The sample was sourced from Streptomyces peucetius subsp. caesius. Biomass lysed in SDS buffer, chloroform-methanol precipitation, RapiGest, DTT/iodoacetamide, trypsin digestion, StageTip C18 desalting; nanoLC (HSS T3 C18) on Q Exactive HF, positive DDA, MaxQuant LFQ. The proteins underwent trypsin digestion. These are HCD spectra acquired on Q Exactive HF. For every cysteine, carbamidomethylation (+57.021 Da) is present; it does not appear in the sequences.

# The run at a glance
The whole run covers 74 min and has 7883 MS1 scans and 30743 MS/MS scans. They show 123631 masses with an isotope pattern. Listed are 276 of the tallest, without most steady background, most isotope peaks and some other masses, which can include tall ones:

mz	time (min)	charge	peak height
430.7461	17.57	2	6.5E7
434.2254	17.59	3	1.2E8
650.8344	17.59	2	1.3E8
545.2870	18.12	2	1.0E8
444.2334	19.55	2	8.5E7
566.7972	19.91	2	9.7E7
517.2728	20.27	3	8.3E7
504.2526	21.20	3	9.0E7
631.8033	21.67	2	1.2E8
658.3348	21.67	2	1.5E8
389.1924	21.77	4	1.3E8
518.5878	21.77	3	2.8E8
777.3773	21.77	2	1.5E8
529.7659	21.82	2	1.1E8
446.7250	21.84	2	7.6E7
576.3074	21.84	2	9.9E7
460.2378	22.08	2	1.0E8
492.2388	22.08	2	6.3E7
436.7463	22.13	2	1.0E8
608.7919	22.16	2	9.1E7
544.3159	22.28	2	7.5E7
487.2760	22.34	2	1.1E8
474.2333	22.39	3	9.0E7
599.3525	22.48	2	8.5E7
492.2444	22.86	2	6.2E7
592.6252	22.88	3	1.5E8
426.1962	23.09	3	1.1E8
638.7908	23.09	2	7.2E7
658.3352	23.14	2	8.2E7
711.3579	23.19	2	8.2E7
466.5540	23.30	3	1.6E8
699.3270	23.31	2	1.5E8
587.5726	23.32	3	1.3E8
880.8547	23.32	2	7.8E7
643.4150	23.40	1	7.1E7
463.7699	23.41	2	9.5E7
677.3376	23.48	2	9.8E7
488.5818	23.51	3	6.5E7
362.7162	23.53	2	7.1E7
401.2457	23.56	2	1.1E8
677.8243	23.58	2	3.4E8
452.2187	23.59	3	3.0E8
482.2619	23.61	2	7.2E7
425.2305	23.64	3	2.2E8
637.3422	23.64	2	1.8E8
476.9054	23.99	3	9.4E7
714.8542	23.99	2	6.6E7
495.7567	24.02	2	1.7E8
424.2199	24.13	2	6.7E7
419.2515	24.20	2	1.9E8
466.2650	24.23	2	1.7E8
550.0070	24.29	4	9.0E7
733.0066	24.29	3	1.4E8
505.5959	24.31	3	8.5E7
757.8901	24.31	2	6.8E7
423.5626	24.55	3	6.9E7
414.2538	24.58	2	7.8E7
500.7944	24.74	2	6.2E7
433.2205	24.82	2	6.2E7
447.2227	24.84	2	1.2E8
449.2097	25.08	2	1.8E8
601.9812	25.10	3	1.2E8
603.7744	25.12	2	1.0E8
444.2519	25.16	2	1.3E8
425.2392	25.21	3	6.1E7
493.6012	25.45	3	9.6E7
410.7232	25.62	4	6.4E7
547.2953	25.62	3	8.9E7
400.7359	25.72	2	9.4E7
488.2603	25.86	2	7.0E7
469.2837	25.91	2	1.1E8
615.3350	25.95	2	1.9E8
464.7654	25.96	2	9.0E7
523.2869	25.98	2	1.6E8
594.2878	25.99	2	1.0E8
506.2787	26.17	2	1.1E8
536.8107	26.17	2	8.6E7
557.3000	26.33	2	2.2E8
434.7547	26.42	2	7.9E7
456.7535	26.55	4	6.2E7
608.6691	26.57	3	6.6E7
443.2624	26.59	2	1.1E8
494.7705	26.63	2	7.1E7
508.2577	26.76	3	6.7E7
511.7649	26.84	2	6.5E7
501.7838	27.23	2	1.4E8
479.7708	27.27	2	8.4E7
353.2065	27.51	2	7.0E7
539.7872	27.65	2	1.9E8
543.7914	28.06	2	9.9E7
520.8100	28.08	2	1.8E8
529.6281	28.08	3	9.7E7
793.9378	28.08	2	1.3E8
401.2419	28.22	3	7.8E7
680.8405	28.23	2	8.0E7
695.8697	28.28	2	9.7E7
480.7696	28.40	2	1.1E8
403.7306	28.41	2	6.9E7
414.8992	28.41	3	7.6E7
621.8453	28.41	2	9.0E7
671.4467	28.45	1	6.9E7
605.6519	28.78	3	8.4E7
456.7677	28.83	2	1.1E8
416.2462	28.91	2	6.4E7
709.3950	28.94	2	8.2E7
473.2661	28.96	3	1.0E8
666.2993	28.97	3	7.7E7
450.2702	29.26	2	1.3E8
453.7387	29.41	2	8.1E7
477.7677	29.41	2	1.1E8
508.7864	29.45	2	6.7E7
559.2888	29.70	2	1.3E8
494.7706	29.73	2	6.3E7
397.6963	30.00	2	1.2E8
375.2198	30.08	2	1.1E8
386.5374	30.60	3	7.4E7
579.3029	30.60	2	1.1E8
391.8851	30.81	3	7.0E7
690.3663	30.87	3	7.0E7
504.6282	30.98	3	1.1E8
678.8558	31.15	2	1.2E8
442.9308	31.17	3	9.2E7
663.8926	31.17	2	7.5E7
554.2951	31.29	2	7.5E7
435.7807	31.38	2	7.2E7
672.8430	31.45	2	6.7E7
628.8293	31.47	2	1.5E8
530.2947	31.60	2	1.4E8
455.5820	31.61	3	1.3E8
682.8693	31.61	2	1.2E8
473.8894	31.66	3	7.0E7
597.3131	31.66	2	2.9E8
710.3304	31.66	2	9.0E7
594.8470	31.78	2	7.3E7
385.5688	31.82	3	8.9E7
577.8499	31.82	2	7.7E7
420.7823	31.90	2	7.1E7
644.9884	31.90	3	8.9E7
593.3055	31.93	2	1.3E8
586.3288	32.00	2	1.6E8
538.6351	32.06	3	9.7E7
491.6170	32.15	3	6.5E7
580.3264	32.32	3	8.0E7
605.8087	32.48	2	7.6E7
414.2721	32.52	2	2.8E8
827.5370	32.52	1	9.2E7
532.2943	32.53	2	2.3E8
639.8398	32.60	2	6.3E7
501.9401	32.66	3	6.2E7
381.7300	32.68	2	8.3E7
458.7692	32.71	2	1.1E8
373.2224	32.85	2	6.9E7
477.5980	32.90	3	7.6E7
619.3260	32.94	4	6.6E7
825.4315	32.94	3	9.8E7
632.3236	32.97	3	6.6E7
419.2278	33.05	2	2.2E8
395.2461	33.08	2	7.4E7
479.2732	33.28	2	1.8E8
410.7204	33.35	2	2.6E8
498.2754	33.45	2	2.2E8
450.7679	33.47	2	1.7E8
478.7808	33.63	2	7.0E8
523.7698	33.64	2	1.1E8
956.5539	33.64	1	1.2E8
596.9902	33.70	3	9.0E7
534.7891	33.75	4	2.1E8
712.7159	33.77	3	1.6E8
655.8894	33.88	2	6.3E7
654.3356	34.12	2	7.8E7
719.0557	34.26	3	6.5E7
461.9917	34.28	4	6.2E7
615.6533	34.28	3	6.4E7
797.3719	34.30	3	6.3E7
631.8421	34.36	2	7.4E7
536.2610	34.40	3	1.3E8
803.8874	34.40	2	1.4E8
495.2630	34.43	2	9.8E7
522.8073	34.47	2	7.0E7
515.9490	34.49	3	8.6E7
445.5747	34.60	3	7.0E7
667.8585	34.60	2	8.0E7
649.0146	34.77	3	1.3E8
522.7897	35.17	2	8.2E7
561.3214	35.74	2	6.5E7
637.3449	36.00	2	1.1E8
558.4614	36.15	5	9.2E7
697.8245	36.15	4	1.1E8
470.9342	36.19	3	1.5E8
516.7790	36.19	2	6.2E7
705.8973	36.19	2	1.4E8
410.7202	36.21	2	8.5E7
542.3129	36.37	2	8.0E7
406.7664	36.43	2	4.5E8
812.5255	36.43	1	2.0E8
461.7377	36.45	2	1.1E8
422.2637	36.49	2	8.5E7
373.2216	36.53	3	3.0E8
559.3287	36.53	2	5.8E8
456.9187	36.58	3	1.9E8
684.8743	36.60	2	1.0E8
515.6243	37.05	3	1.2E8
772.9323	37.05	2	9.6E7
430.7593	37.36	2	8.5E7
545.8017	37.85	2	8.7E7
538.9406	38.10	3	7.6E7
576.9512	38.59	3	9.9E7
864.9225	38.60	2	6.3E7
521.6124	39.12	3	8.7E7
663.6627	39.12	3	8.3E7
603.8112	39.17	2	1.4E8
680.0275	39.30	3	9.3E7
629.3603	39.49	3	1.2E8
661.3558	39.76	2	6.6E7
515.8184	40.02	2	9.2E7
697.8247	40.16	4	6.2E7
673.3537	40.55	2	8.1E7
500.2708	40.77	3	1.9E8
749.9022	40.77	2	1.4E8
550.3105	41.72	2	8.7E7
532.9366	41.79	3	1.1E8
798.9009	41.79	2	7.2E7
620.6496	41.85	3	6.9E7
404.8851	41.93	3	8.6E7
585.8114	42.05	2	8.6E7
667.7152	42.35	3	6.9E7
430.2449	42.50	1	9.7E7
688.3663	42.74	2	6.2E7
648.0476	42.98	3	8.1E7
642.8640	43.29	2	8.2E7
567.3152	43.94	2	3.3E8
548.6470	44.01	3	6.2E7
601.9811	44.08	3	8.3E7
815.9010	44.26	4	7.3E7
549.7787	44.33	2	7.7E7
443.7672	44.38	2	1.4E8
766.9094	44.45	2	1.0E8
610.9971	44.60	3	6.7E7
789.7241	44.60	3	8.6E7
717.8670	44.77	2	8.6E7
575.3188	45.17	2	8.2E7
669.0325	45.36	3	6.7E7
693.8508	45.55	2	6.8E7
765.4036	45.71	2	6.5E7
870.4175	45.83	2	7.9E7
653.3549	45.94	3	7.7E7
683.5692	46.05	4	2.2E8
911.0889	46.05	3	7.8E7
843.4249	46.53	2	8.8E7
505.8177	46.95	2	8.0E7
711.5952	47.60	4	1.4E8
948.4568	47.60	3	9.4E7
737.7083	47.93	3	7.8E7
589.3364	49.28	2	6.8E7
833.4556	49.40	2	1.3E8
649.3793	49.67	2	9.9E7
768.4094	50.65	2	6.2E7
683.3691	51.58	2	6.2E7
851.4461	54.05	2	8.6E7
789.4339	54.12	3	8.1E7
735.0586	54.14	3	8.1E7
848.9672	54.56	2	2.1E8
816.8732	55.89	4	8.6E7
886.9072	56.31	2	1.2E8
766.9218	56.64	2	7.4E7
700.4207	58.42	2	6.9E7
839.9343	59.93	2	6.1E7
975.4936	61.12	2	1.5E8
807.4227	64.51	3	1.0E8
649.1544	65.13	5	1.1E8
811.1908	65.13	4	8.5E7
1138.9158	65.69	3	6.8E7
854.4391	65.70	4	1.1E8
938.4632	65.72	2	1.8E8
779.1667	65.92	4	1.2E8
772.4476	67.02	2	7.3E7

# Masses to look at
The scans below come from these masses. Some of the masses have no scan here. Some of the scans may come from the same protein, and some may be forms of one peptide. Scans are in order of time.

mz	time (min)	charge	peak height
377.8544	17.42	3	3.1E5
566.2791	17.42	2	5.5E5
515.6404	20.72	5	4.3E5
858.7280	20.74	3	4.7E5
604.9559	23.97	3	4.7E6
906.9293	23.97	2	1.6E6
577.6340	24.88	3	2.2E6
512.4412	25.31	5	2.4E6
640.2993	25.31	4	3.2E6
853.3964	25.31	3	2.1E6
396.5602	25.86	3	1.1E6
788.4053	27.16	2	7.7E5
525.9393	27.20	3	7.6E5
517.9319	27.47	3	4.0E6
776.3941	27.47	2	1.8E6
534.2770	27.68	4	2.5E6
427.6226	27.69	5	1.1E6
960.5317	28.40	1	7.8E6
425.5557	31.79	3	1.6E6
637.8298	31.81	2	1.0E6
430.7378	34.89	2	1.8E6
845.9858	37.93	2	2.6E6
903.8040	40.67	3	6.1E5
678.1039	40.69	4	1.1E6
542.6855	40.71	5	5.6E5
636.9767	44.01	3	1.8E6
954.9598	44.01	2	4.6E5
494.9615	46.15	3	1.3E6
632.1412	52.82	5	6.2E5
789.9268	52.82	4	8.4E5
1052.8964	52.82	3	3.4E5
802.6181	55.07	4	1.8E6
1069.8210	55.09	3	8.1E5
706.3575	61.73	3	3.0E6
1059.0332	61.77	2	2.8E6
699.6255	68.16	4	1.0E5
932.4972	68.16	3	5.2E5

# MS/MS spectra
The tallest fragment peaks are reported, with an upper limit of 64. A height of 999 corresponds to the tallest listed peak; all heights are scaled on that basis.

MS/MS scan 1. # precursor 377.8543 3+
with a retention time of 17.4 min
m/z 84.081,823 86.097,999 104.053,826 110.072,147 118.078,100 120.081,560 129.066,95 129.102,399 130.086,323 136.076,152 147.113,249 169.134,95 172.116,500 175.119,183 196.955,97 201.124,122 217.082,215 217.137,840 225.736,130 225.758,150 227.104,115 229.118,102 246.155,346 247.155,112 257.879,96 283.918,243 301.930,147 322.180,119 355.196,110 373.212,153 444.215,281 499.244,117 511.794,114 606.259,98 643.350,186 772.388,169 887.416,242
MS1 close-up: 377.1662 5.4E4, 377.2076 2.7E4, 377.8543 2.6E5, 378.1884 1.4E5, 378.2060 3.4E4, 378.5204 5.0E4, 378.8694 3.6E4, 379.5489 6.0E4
Matched peaks: 86.097 Imm-L/I, 217.137 a2, 104.053 Imm-M, 84.081 Imm-K-NH3, 129.102 y1-H2O, 130.086 y1-NH3, 444.215 y7++, 147.113 y1, 887.416 y7, 643.350 y5, 772.388 y6, 373.212 y3, 201.124 internal-ID-CO, 322.180 y5++, 227.104 internal-PE, 355.196 y3-H2O, 229.118 internal-ID
Proposed peptide: MIDENRPEK
Est. probability: 99%

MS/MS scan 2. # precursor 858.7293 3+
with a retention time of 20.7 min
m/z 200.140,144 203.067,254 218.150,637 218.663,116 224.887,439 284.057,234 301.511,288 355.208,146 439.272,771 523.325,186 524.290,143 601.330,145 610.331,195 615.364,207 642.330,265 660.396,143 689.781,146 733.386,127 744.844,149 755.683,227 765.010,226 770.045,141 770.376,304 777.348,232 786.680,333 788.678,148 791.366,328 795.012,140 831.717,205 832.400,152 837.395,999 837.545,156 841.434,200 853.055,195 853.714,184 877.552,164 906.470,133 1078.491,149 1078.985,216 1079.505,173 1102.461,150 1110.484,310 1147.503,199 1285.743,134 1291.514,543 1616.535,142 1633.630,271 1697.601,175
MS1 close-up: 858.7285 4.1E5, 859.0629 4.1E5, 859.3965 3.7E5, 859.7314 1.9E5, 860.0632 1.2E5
Matched peaks: 837.395 precursor-CH4SO+++, 439.272 y8++, 218.150 y2, 1291.514 b11, 1110.484 b20++, 1633.630 b15-CH4SO, 642.330 y12++, 203.067 b2, 610.331 y12-CH4SO++, 853.055 precursor-NH3+++, 877.552 y8, 355.208 y3, 689.781 b12++, 200.140 y2-H2O
Proposed peptide: SDASEYRTEHDSM[+15.9949]GDVRVPAHAK
Est. probability: 90%

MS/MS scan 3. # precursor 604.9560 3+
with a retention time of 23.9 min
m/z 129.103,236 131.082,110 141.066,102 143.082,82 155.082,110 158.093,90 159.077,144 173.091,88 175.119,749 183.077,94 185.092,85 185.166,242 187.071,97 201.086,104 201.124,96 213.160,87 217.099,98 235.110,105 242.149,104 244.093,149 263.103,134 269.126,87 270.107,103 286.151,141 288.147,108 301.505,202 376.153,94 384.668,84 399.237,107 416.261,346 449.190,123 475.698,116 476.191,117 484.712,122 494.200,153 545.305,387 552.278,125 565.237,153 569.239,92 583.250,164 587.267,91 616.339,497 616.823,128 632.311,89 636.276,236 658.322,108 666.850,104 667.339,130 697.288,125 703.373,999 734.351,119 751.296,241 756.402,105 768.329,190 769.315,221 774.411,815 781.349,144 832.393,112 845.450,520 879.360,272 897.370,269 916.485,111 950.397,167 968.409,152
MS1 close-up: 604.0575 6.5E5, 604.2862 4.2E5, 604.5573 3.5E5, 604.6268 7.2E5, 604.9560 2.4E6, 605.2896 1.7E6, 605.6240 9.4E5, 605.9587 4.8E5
Matched peaks: 703.373 y6, 774.411 y7, 175.119 y1, 845.450 y8, 616.339 y5, 545.305 y4, 416.261 y3, 879.360 b9-H2O, 897.370 b9, 751.296 b8-H2O, 636.276 b7-H2O, 769.315 b8, 950.397 b10-H2O, 583.250 b6, 494.200 b5-H2O, 565.237 b6-H2O, 968.409 b10, 244.093 internal-DQ, 159.077 internal-AS, 286.151 y2-NH3, 449.190 b9++, 484.712 b10++, 476.191 b10-NH3++, 475.698 b10-H2O++, 916.485 y9, 131.082 internal-AS-CO, 399.237 y3-NH3, 756.402 y7-H2O, 242.149 internal-LQ, 201.086 b2, 270.107 b3-H2O, 141.066 internal-AS-H2O, 187.071 internal-AD, 183.077 b2-H2O, 376.153 b8-H2O++, 158.093 y1-NH3, 173.091 a2, 143.082 internal-AA
Proposed peptide: EASSHAADQAAASAELQR
Est. probability: 99%

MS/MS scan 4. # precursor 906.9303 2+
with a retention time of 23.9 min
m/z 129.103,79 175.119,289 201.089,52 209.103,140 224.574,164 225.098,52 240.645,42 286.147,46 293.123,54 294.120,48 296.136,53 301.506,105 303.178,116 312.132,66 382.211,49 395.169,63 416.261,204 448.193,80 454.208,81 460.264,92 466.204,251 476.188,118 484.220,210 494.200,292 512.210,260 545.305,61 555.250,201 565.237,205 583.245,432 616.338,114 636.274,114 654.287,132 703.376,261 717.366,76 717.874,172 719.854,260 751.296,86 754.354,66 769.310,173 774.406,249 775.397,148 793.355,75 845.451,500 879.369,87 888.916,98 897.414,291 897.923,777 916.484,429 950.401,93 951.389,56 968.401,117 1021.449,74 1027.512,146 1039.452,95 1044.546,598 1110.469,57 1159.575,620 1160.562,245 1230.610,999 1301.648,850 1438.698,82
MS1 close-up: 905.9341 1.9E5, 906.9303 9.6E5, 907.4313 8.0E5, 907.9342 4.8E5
The same neutral mass as scan 3, in a different charge state and at about the same time. Shared peaks include scan 3's y1, y3, y4, y5, y6, y7, y8 and y9.
Matched peaks: 1230.610 y12, 1301.648 y13, 897.923 precursor-H2O++, 1159.575 y11, 1044.546 y10, 845.451 y8, 583.245 b6, 916.484 y9, 494.200 b5-H2O, 175.119 y1, 703.376 y6, 512.210 b5, 719.854 y14++, 774.406 y7, 565.237 b6-H2O, 416.261 y3, 555.250 a6, 769.310 b8, 1027.512 y10-NH3, 209.103 internal-HA, 654.287 b7, 476.188 b10-NH3++, 968.401 b10, 303.178 y2, 636.274 b7-H2O, 616.338 y5, 1039.452 b11, 950.401 b10-H2O, 879.369 b9-H2O, 751.296 b8-H2O, 1438.698 y14, 1021.449 b11-H2O, 754.354 y15-H2O++, 312.132 internal-SSH, 395.169 internal-HAAD, 545.305 y4, 1110.469 b12, 951.389 b10-NH3, 296.136 internal-SHA, 225.098 internal-SH, 201.089 b2, 294.120 internal-SSH-H2O, 286.147 y2-NH3
Proposed peptide: EASSHAADQAAASAELQR
Est. probability: 99%

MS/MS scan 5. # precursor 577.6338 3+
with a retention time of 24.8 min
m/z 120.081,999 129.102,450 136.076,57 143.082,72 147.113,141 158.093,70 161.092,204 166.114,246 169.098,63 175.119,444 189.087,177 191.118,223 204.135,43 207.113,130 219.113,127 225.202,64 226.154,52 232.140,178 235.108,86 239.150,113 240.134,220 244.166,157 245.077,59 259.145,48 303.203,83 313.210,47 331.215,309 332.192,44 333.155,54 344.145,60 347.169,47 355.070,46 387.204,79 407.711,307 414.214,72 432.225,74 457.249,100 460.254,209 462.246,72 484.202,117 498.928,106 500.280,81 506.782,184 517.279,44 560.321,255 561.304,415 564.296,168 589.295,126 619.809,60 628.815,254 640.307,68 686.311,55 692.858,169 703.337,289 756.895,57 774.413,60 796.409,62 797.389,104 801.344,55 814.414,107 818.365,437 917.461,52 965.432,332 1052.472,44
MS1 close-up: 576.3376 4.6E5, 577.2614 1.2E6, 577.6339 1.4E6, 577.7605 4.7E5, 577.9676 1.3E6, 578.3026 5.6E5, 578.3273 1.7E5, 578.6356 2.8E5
Matched peaks: 120.081 Imm-F, 175.119 y1, 331.215 y2, 407.711 y7++, 628.815 y11++, 166.114 y2++, 191.118 a2, 506.782 y9++, 692.858 y12++, 564.296 y10++, 219.113 b2, 484.202 internal-PAEAD, 814.414 y7, 797.389 y7-NH3, 457.249 y8++, 462.246 y12+++, 158.093 y1-NH3, 640.307 internal-PAEADR, 169.098 internal-PA, 796.409 y7-H2O, 344.145 internal-EDV, 619.809 y11-H2O++, 245.077 internal-ED, 756.895 y13++, 917.461 b8, 259.145 y4++, 347.169 b3, 313.210 y2-H2O, 517.279 y4
Proposed peptide: FAQKEDVVPAEADRR
Est. probability: 99%

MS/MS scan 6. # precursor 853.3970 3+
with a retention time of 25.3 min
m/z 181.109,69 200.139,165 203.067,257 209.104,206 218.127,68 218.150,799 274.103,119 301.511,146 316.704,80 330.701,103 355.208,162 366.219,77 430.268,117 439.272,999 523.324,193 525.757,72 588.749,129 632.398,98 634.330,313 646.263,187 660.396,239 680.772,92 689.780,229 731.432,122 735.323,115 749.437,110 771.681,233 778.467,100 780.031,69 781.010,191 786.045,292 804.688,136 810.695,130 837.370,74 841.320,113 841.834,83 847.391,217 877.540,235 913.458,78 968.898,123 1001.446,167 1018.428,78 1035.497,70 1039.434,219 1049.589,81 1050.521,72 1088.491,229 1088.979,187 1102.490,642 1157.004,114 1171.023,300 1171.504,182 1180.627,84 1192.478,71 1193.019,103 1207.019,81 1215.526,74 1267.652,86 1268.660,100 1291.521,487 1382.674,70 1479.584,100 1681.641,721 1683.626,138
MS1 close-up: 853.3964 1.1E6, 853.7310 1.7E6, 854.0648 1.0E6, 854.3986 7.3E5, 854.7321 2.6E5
Against scan 2, the neutral mass is about 16.00 Da lighter. Shared peaks include that scan's b2, b11, b12++, y2, y3, y8 and y8++. Moved by the same mass, divided by the ion's charge: that scan's b20++ to 1102.490, y12++ to 634.330.
Matched peaks: 439.272 y8++, 218.150 y2, 1681.641 b15, 1102.490 b20++, 1291.521 b11, 634.330 y12++, 1171.023 b21++, 786.045 y21+++, 203.067 b2, 877.540 y8, 689.780 b12++, 1039.434 b9, 847.391 precursor-H2O+++, 209.104 internal-AH, 646.263 b11++, 200.139 y2-H2O, 355.208 y3, 588.749 b10++, 968.898 b17++, 274.103 b3, 841.320 b15++, 778.467 y7, 1268.660 y12 M+1, 680.772 b12-H2O++, 1267.652 y12, 1180.627 y11, 1049.589 y10, 1018.428 b18++, 1382.674 y13, 181.109 internal-AH-CO
Proposed peptide: SDASEYRTEHDSMGDVRVPAHAK
Est. probability: 99%

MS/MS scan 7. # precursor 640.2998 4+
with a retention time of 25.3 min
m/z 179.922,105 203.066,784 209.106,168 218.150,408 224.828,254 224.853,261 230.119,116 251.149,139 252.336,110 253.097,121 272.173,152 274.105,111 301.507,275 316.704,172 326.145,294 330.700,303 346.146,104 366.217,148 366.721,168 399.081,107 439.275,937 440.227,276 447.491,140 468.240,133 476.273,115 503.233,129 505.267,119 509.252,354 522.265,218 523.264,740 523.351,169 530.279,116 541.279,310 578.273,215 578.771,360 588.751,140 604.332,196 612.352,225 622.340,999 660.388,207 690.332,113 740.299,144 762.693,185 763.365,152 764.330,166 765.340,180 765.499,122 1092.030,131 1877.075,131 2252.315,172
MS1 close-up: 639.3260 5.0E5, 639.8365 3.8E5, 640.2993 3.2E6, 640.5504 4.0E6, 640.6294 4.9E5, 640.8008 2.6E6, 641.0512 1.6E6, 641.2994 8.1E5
The same neutral mass as scan 6, in a different charge state and at about the same time. The peaks in common include that scan's b2, b3, b10++, y2 and y8++.
Matched peaks: 439.275 y8++, 203.066 b2, 218.150 y2, 588.751 b10++, 690.332 y18+++, 274.105 b3
Proposed peptide: SDASEYRTEHDSMGDVRVPAHAK
Est. probability: 90%

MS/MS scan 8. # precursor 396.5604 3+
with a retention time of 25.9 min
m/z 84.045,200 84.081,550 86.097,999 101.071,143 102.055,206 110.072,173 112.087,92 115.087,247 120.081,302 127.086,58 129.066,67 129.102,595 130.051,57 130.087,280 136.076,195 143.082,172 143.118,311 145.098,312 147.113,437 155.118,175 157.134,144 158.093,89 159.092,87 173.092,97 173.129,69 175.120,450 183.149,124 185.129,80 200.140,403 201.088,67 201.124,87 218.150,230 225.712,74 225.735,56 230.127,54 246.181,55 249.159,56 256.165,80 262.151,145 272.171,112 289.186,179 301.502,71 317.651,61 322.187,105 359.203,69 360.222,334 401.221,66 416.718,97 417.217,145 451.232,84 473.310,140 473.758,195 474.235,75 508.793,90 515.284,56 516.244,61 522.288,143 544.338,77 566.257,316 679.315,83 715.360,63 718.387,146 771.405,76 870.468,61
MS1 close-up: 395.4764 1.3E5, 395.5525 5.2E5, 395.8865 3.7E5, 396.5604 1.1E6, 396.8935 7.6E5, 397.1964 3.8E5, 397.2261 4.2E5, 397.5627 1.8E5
Matched peaks: 86.097 Imm-L/I, 129.102 y1-H2O, 84.081 Imm-K-NH3, 147.113 y1, 200.140 y2-H2O, 360.222 y4, 145.098 y3++, 130.087 y1-NH3, 218.150 y2, 84.045 Imm-Q-NH3, 289.186 y3, 101.071 Imm-Q, 473.310 y5, 158.093 a2, 201.124 y2-NH3, 256.165 internal-LAA, 715.360 b7
Proposed peptide: GQLLSDTLAAAK
Est. probability: 85%

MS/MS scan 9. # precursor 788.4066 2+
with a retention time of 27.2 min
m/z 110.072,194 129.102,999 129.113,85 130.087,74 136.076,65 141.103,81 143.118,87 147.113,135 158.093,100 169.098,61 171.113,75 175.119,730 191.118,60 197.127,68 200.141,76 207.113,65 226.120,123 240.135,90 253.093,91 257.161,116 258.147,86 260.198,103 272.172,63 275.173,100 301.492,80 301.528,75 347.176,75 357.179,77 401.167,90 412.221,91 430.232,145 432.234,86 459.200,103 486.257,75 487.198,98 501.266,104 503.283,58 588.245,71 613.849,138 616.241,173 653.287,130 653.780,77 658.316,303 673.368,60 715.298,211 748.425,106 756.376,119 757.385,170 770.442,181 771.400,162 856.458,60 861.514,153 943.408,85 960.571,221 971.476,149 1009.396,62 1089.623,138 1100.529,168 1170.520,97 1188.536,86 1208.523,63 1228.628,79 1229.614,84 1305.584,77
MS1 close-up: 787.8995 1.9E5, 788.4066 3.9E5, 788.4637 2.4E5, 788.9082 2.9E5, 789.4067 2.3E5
Matched peaks: 175.119 y1, 658.316 y6, 757.385 y7, 1100.529 y10, 971.476 y9, 158.093 y1-NH3, 129.113 Imm-R, 1228.628 y11, 347.176 b3, 856.458 y8, 191.118 a2
Proposed peptide: FAQKEDVVPAEADR picked at isotope +1
Est. probability: 90%

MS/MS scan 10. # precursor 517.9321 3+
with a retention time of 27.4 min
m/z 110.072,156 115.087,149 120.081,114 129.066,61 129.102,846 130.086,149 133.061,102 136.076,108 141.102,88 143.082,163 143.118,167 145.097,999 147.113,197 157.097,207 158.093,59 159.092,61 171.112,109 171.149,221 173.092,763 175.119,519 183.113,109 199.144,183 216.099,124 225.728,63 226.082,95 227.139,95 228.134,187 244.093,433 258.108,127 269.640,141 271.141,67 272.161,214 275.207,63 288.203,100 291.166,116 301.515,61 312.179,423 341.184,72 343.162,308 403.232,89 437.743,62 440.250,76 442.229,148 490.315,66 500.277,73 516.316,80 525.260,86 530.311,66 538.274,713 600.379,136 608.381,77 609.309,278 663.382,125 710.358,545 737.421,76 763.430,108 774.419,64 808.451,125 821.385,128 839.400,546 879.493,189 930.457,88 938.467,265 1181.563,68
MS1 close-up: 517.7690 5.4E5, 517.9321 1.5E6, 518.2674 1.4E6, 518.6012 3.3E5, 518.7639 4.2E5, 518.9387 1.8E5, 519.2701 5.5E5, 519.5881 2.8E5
Matched peaks: 145.097 a2, 173.092 b2, 538.274 y4, 839.400 y7, 710.358 y6, 175.119 y1, 244.093 internal-DQ, 312.179 y2, 343.162 internal-VDQ, 609.309 y5, 938.467 y8, 171.149 internal-VV-CO, 272.161 b3, 228.134 internal-QV, 199.144 internal-VV, 143.118 internal-AV-CO, 110.072 Imm-H, 442.229 internal-VVDQ, 269.640 y4++, 821.385 y7-H2O, 216.099 internal-DQ-CO, 171.112 internal-AV, 525.260 y9-NH3++, 1181.563 y10, 158.093 y1-NH3
Proposed peptide: TAVVDQVETAPEHR
Est. probability: 99%

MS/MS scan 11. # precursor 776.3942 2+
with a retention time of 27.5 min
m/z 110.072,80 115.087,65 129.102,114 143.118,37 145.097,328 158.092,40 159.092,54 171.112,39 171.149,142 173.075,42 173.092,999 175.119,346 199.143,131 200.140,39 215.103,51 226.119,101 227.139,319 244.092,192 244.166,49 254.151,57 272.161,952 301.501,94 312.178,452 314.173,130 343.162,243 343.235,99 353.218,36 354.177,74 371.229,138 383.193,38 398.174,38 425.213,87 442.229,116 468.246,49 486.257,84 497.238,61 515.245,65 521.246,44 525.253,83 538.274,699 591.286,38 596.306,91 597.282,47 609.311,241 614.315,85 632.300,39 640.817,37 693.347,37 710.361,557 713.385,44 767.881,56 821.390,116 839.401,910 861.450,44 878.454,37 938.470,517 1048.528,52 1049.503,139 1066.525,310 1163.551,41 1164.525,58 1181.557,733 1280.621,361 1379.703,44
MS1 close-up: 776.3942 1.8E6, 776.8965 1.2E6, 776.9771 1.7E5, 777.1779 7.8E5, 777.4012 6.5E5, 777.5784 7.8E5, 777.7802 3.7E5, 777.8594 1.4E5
Same neutral mass as scan 10, at another charge and at about the same time. The peaks in common include scan 10's y1, y2, y4, y5, y6, y7, y8 and y10.
Matched peaks: 173.092 b2, 272.161 b3, 839.401 y7, 1181.557 y10, 538.274 y4, 710.361 y6, 938.470 y8, 312.178 y2, 1280.621 y11, 175.119 y1, 145.097 a2, 1066.525 y9, 343.162 internal-VDQ, 609.311 y5, 244.092 internal-DQ, 171.149 internal-VV-CO, 1049.503 y9-NH3, 371.229 b4, 199.143 internal-VV, 314.173 internal-VVD, 821.390 y7-H2O, 442.229 internal-VVDQ, 343.235 a4, 596.306 b6-H2O, 614.315 b6, 486.257 b5, 525.253 y9-NH3++, 110.072 Imm-H, 1164.525 y10-NH3, 254.151 b3-H2O, 767.881 precursor-NH3++, 1048.528 y9-H2O, 215.103 internal-VD, 244.166 a3, 468.246 b5-H2O, 713.385 b7, 521.246 y4-NH3, 1379.703 y12, 1163.551 y10-H2O, 158.092 y1-NH3, 171.112 internal-AV, 632.300 y11-NH3++, 591.286 y10++, 640.817 y11++, 143.118 internal-AV-CO, 353.218 b4-H2O
Proposed peptide: TAVVDQVETAPEHR
Est. probability: 99%

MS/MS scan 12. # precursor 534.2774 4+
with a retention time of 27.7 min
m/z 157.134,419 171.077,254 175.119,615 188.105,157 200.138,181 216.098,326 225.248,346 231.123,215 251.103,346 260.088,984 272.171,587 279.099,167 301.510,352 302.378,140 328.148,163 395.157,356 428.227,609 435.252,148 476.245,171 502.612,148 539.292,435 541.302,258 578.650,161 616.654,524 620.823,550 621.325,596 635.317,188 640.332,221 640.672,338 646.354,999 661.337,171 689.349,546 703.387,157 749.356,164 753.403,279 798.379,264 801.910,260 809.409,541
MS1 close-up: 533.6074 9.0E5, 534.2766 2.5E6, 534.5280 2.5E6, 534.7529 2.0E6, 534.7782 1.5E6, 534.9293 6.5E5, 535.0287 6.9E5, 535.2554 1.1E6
Matched peaks: 175.119 y1, 621.325 y10++ M+1, 620.823 y10++, 689.349 y11++, 616.654 y15+++, 539.292 y9++, 216.098 b3, 753.403 y12++, 801.910 y13-NH3++, 640.332 y16+++, 188.105 a3
Proposed peptide: SGAADINKHYTTGPNYLRR
Est. probability: 90%

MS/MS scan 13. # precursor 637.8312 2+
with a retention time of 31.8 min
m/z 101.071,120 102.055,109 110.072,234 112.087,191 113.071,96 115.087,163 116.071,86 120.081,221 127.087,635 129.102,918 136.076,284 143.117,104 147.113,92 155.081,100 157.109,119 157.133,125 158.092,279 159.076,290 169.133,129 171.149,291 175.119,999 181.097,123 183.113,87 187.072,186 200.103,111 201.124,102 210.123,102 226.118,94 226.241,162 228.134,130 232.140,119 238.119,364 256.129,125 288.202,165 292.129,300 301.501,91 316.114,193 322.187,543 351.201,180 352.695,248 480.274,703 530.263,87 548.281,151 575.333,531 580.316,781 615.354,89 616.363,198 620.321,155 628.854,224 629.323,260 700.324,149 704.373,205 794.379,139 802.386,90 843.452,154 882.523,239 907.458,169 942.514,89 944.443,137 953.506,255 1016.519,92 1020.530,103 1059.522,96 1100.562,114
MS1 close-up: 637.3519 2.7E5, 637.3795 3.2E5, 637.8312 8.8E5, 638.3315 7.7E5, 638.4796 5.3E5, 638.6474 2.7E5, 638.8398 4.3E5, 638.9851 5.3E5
Matched peaks: 175.119 y1, 580.316 y10++, 480.274 y8++, 575.333 y5, 159.076 a2, 158.092 y1-NH3, 629.323 precursor-NH3++, 352.695 y6++, 120.081 Imm-F, 704.373 y6, 316.114 b3, 112.087 Imm-R-NH3, 187.072 b2, 843.452 y7-NH3, 700.324 b6, 944.443 b8, 157.109 y1-H2O, 232.140 y2, 102.055 Imm-E, 942.514 y8-NH3
Proposed peptide: DAEVREPFVGR
Est. probability: 99%

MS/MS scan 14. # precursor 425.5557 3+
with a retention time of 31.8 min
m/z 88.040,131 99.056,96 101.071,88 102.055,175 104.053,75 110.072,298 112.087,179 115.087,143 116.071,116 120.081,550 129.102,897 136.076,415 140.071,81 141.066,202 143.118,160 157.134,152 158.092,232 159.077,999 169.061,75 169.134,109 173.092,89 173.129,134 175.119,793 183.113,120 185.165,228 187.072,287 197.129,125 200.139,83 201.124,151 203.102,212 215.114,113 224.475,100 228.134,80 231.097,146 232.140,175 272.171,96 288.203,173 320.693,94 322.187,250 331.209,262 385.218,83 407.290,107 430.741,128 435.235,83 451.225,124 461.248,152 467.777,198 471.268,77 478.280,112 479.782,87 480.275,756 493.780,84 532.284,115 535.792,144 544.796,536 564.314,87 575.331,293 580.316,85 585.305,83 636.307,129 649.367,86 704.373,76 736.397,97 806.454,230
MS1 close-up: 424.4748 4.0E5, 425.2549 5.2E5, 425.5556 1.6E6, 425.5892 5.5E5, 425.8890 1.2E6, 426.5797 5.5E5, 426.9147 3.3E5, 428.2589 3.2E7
Same neutral mass as scan 13, in a different charge state and at about the same time. Recurring here: scan 13's b2, y1, y2, y5, y6, y8++ and y10++.
Matched peaks: 159.077 a2, 175.119 y1, 480.275 y8++, 120.081 Imm-F, 544.796 y9++, 575.331 y5, 187.072 b2, 331.209 y3, 158.092 y1-NH3, 112.087 Imm-R-NH3, 232.140 y2, 102.055 Imm-E, 461.248 y4-NH3, 535.792 y9-H2O++, 88.040 a1, 430.741 y7++, 215.114 y2-NH3, 478.280 y4, 580.316 y10++, 385.218 internal-EVR, 471.268 y8-H2O++, 704.373 y6, 169.061 b2-H2O
Proposed peptide: DAEVREPFVGR
Est. probability: 99%

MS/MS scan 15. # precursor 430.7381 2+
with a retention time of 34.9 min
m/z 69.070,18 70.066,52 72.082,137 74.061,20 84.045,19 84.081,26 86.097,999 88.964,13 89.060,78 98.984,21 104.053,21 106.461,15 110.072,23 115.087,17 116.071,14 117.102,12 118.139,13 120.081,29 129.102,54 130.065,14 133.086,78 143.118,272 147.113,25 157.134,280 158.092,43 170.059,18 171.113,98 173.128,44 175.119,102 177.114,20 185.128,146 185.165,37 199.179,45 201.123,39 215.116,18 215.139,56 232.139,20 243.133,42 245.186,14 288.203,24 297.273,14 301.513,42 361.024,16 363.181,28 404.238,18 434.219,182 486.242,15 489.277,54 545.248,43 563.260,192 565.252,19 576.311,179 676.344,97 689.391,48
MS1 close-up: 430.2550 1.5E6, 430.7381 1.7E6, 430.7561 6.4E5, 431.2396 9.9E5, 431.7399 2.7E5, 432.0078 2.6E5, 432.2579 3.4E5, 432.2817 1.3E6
Matched peaks: 86.097 Imm-L/I, 157.134 a2, 563.260 y5, 434.219 y4, 185.128 b2, 175.119 y1, 676.344 y6, 215.139 internal-IE-CO, 545.248 y5-H2O, 158.092 y1-NH3, 243.133 internal-IE, 363.181 y3, 104.053 Imm-M, 232.139 y2, 84.045 Imm-E-H2O, 215.116 y2-NH3
Proposed peptide: ALIEAMGR
Est. probability: 99%

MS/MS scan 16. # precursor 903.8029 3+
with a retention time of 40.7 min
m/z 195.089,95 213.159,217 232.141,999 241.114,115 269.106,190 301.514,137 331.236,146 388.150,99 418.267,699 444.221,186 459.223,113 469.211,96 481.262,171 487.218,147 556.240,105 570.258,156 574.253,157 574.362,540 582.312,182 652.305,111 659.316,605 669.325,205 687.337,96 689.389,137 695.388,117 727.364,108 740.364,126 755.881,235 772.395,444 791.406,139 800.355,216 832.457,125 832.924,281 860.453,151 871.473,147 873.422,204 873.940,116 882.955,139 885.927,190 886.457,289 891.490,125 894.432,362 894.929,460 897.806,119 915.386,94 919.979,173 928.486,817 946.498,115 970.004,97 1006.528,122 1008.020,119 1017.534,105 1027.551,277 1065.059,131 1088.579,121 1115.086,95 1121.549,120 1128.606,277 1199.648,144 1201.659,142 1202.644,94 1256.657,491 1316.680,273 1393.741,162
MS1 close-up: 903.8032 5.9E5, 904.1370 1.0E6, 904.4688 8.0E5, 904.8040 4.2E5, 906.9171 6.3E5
Matched peaks: 232.141 y2, 928.486 y10, 659.316 y7, 1256.657 y14, 772.395 y8, 832.924 b16-H2O++, 1027.551 y11, 1128.606 y12, 1316.680 b12, 755.881 b14++, 213.159 b2, 269.106 internal-MH, 444.221 y4, 582.312 b5, 919.979 b18++, 481.262 b4, 1393.741 y15, 871.473 y9, 1199.648 y13, 1201.659 b11, 791.406 b15++, 882.955 b17-NH3++, 832.457 b7, 1088.579 b10, 897.806 precursor-H2O+++, 1008.020 y21++, 695.388 b6, 873.940 y19-NH3++, 946.498 b8, 241.114 internal-MH-CO, 727.364 b13++, 1017.534 b9, 195.089 internal-HG, 1115.086 y23++
Proposed peptide: LVMHTLHNAALDHGATVGVLGGTPDGR
Est. probability: 99%

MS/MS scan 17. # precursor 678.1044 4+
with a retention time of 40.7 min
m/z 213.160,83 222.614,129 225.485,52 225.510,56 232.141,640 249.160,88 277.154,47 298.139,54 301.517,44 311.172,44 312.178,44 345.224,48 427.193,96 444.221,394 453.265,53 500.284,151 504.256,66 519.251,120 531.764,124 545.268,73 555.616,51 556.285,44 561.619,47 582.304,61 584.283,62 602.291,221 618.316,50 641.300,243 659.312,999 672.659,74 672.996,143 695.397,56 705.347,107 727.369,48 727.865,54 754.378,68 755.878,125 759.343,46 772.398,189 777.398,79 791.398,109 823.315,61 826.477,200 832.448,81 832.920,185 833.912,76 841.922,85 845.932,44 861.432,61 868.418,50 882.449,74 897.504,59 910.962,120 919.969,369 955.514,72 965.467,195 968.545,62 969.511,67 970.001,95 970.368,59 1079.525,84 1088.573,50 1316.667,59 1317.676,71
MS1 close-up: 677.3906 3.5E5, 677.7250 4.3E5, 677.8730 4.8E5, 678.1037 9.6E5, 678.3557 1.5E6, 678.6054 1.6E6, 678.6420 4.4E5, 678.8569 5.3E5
Same neutral mass as scan 16, at another charge and at about the same time. Recurring here: scan 16's b13++, b14++, b15++, b18++, y2, y4, y7 and y8.
Matched peaks: 659.312 y7, 232.141 y2, 444.221 y4, 919.969 b18++, 641.300 y7-H2O, 602.291 y6, 772.398 y8, 832.920 b16-H2O++, 222.614 y4++, 755.878 b14++, 910.962 b18-H2O++, 791.398 b15++, 427.193 y4-NH3, 841.922 b16++, 213.160 b2, 832.448 b7, 882.449 y19++, 545.268 y5, 1317.676 b12 M+1, 754.378 y8-H2O, 969.511 b19++, 504.256 b14+++, 584.283 y6-H2O, 582.304 b5, 1316.667 b12, 695.397 b6, 727.865 b13++ M+1, 1088.573 b10, 727.369 b13++, 561.619 b16+++, 556.285 y12-NH3++
Proposed peptide: LVMHTLHNAALDHGATVGVLGGTPDGR
Est. probability: 99%
Probably mixed in: YMHNYNFPPYSVGETGR/3 at m/z 677.97, with 519.251 y5, 823.315 b6, 868.418 y8, 965.467 y9

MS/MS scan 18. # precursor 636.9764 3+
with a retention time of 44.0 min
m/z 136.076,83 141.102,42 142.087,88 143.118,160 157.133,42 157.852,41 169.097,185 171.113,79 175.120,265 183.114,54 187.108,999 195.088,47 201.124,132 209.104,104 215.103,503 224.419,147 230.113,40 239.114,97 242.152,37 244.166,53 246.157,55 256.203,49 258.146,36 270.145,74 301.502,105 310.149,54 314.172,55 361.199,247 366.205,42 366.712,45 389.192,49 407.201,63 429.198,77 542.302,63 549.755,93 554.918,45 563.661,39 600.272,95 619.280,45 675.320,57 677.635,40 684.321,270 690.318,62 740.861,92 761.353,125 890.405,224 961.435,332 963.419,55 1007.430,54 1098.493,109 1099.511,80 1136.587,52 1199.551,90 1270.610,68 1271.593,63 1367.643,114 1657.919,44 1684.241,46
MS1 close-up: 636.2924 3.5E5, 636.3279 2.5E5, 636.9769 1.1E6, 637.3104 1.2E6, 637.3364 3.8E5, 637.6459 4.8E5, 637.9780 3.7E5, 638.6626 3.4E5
Matched peaks: 187.108 a2, 215.103 b2, 961.435 y8, 684.321 y12++, 175.120 y1, 361.199 y2, 890.405 y7, 169.097 internal-PA, 761.353 y6, 1367.643 y12, 1098.493 y9, 209.104 internal-HA, 239.114 internal-TH, 600.272 y10++, 549.755 y9++, 740.861 y13++, 1199.551 y10, 429.198 b4, 270.145 internal-PAT, 407.201 internal-PATH, 690.318 y5, 675.320 y12-H2O++, 314.172 b3, 310.149 y4++, 619.280 y4, 141.102 internal-PA-CO
Proposed peptide: DVVDIPATHAEAAEEWR
Est. probability: 99%

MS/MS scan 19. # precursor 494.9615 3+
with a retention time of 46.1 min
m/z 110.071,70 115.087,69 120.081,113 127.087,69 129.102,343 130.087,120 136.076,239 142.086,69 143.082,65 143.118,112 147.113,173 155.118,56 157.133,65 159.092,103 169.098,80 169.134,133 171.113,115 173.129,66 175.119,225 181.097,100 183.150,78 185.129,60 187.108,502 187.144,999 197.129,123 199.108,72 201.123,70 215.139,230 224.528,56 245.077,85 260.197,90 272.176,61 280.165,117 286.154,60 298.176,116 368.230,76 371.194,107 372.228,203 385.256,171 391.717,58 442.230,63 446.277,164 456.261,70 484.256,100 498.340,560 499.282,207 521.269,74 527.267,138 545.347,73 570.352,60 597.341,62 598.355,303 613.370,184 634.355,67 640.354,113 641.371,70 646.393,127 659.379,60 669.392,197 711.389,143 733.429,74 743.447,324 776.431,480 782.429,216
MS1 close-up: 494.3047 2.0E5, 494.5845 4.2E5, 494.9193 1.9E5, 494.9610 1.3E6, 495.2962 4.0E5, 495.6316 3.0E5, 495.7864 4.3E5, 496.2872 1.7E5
Matched peaks: 129.102 y1-H2O, 743.447 y6, 598.355 b6, 499.282 b5, 372.228 y6++, 669.392 b7, 147.113 y1, 446.277 y3, 646.393 y5, 130.087 y1-NH3, 280.165 internal-PTV-H2O, 298.176 internal-PTV, 371.194 internal-VAAE, 159.092 Imm-W, 484.256 internal-PTVW, 260.197 y2, 545.347 y4, 597.341 internal-PTVWL
Proposed peptide: KVAAEVAAPTVWLK
Est. probability: 99%
Probably mixed in: TLYDIPLR/2 at m/z 495.79, with 175.119 y1, 215.139 b2, 385.256 y3, 498.340 y4, 613.370 y5, 776.431 y6

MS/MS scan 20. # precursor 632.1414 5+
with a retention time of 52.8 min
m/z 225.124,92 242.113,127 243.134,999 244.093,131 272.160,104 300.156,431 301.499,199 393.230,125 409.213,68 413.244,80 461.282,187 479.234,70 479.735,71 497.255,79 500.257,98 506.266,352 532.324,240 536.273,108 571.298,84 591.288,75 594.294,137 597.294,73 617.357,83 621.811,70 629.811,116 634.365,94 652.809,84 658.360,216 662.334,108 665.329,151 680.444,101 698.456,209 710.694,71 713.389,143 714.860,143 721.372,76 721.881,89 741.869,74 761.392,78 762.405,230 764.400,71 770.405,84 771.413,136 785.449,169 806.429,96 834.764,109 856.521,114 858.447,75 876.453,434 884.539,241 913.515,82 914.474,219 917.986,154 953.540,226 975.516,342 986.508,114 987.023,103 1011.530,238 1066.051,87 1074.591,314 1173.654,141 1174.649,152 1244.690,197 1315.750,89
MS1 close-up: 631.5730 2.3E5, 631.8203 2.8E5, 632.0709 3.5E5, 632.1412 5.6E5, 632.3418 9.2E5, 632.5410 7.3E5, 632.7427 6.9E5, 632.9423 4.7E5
Matched peaks: 243.134 b2, 876.453 y8, 300.156 internal-ELG, 975.516 y9, 1074.591 y10, 532.324 y5, 762.405 y7, 914.474 b9, 658.360 y13++, 1244.690 y12, 461.282 y4, 917.986 y18++, 1174.649 y11 M+1, 1173.654 y11, 244.093 internal-NE, 986.508 y19++, 834.764 y25+++, 272.160 internal-ALS, 225.124 b2-H2O, 1315.750 y13, 413.244 b4, 858.447 y8-H2O, 591.288 internal-PDVAHA, 710.694 y21+++
Proposed peptide: IELGEISTALSAHPDVAHAAVVVNETAGTKR
Est. probability: 99%

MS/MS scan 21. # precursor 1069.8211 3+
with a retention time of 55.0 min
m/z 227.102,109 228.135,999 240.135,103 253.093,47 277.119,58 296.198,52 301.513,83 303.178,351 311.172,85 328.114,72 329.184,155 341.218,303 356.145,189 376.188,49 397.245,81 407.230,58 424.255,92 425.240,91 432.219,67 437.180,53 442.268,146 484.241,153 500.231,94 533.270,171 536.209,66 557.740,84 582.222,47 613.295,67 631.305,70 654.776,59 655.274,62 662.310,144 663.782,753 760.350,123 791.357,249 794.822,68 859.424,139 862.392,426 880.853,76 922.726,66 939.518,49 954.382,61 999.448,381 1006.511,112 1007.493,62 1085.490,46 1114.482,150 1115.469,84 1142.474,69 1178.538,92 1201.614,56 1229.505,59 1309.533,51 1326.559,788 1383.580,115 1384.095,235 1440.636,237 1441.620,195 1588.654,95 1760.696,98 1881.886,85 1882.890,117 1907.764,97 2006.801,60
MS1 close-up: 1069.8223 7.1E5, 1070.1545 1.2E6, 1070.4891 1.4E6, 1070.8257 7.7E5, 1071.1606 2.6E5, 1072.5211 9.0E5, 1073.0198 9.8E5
Matched peaks: 228.135 b2, 1326.559 y11, 663.782 y11++, 862.392 y7, 999.448 y8, 303.178 y2, 341.218 b3, 791.357 y6, 356.145 internal-PEE, 533.270 y4, 329.184 internal-NLT, 484.241 internal-PEEK, 1114.482 y9, 442.268 b4, 662.310 y5, 760.350 internal-PEEKFE, 1882.890 b16 M+1, 1383.580 y23++, 227.102 internal-PE, 1760.696 y15, 1907.764 y16, 1588.654 y13, 500.231 y8++, 424.255 b4-H2O, 425.240 b4-NH3, 311.172 internal-NLT-H2O, 1881.886 b16, 557.740 y9++, 880.853 y15++, 328.114 internal-DPD, 631.305 internal-PEEKF, 794.822 y13++, 432.219 y3, 536.209 internal-PDDHA, 655.274 y11-NH3++, 954.382 y16++, 654.776 y11-H2O++, 1229.505 y10, 277.119 internal-FE, 1201.614 b10, 1309.533 y11-NH3, 376.188 internal-FEV, 253.093 internal-DH
Proposed peptide: INLTPEEKFEVFGDFDPDDHAEETEQR
Est. probability: 99%

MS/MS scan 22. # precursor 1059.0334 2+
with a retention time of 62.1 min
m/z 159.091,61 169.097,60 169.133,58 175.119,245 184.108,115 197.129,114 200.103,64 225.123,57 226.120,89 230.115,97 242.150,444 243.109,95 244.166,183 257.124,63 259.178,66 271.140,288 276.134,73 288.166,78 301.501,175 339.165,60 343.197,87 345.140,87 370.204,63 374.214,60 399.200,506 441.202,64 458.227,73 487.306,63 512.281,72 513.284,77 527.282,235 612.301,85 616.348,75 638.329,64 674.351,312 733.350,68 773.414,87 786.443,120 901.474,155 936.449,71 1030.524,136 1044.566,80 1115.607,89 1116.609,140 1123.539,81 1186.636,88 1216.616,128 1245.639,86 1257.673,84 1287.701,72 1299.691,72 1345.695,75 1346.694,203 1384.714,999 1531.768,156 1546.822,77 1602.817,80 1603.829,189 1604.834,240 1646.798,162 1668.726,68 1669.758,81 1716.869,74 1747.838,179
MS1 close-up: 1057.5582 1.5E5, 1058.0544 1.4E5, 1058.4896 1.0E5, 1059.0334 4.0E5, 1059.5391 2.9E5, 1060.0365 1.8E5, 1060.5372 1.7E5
Matched peaks: 1384.714 y13, 242.150 b3, 674.351 y6, 527.282 y5, 244.166 y2, 1747.838 y16, 1646.798 y15, 1531.768 y14, 901.474 y8, 1030.524 y9, 1216.616 y11, 343.197 internal-LQT, 773.414 y7, 345.140 internal-QTD, 612.301 internal-PASVEQ, 733.350 b7, 370.204 b4
Proposed peptide: GALQTDFPASVEQVFGPEPK
Est. probability: 99%

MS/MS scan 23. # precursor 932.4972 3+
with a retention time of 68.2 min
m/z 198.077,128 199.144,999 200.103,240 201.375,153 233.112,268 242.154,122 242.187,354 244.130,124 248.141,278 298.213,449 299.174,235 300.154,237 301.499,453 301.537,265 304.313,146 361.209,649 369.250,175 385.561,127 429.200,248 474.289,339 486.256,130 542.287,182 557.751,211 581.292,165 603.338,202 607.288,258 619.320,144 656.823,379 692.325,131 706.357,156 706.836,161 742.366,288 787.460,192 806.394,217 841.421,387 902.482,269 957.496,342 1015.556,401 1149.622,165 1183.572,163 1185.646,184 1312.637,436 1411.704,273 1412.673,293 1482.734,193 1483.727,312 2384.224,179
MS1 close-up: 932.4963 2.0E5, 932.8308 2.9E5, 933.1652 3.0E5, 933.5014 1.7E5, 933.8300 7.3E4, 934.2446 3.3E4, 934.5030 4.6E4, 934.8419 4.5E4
Matched peaks: 199.144 b2, 361.209 y3, 298.213 b3, 1312.637 b12, 1015.556 y9, 841.421 b16++, 656.823 b12++, 242.187 internal-LK, 957.496 b9, 474.289 y4, 1483.727 b14 M+1, 1411.704 b13, 902.482 y8, 233.112 y2, 429.200 internal-EEVA, 200.103 internal-AQ, 300.154 internal-EVA, 299.174 internal-VAQ, 603.338 y5, 1482.734 b14, 787.460 y7, 369.250 b4, 706.357 b13++, 486.256 internal-ELKD, 244.130 internal-KD
Proposed peptide: VVVATDDRTPEEVAQAVLDALELKDV
Est. probability: 99%

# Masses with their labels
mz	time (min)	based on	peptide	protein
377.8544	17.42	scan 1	MIDENRPEK	-
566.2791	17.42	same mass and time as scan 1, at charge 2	MIDENRPEK	-
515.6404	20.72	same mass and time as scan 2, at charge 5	SDASEYRTEHDSM[+15.9949]GDVRVPAHAK	-
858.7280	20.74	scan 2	SDASEYRTEHDSM[+15.9949]GDVRVPAHAK	-
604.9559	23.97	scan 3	EASSHAADQAAASAELQR	-
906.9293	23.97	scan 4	EASSHAADQAAASAELQR	-
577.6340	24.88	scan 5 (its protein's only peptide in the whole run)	FAQKEDVVPAEADRR	nuoH (rests on one peptide)
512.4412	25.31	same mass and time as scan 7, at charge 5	SDASEYRTEHDSMGDVRVPAHAK	-
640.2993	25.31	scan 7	SDASEYRTEHDSMGDVRVPAHAK	-
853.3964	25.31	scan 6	SDASEYRTEHDSMGDVRVPAHAK	-
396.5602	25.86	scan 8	GQLLSDTLAAAK	-
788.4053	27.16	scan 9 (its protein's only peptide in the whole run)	FAQKEDVVPAEADR picked at isotope +1	nuoH (rests on one peptide)
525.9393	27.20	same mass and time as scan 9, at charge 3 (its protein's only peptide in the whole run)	FAQKEDVVPAEADR picked at isotope +1	nuoH (rests on one peptide)
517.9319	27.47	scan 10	TAVVDQVETAPEHR	GNAT family N-acetyltransferase (A0ABY6IBI6)
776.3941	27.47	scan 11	TAVVDQVETAPEHR	GNAT family N-acetyltransferase (A0ABY6IBI6)
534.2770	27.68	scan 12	SGAADINKHYTTGPNYLRR	-
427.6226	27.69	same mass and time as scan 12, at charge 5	SGAADINKHYTTGPNYLRR	-
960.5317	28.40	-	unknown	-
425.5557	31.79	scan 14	DAEVREPFVGR	-
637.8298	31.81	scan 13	DAEVREPFVGR	-
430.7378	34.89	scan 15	ALIEAMGR	-
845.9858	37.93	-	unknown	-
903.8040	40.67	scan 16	LVMHTLHNAALDHGATVGVLGGTPDGR	GNAT family N-acetyltransferase (A0ABY6IBI6)
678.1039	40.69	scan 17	LVMHTLHNAALDHGATVGVLGGTPDGR	GNAT family N-acetyltransferase (A0ABY6IBI6)
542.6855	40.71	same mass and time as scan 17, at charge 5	LVMHTLHNAALDHGATVGVLGGTPDGR	GNAT family N-acetyltransferase (A0ABY6IBI6)
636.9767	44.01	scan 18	DVVDIPATHAEAAEEWR	-
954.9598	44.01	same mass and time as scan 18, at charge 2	DVVDIPATHAEAAEEWR	-
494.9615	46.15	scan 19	KVAAEVAAPTVWLK	GNAT family N-acetyltransferase (A0ABY6IBI6)
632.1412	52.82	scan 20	IELGEISTALSAHPDVAHAAVVVNETAGTKR	-
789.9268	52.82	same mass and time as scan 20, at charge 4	IELGEISTALSAHPDVAHAAVVVNETAGTKR	-
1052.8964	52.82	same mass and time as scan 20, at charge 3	IELGEISTALSAHPDVAHAAVVVNETAGTKR	-
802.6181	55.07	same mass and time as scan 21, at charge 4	INLTPEEKFEVFGDFDPDDHAEETEQR	-
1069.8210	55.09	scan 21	INLTPEEKFEVFGDFDPDDHAEETEQR	-
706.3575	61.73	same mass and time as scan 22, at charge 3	GALQTDFPASVEQVFGPEPK	-
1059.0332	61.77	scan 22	GALQTDFPASVEQVFGPEPK	-
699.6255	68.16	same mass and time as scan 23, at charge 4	VVVATDDRTPEEVAQAVLDALELKDV	-
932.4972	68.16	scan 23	VVVATDDRTPEEVAQAVLDALELKDV	-

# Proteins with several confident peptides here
- Scans 5 and 9: 2 peptides of NADH-quinone oxidoreductase subunit H (nuoH, A0ABY6I9U4). These scans cover residues 61-75 of its 321 residues.
- Scans 10, 11, 16, 17 and 19: 3 peptides of GNAT family N-acetyltransferase (OGH68_24725, A0ABY6IBI6). These scans cover residues 58-71, 145-158 and 165-191 of its 215 residues.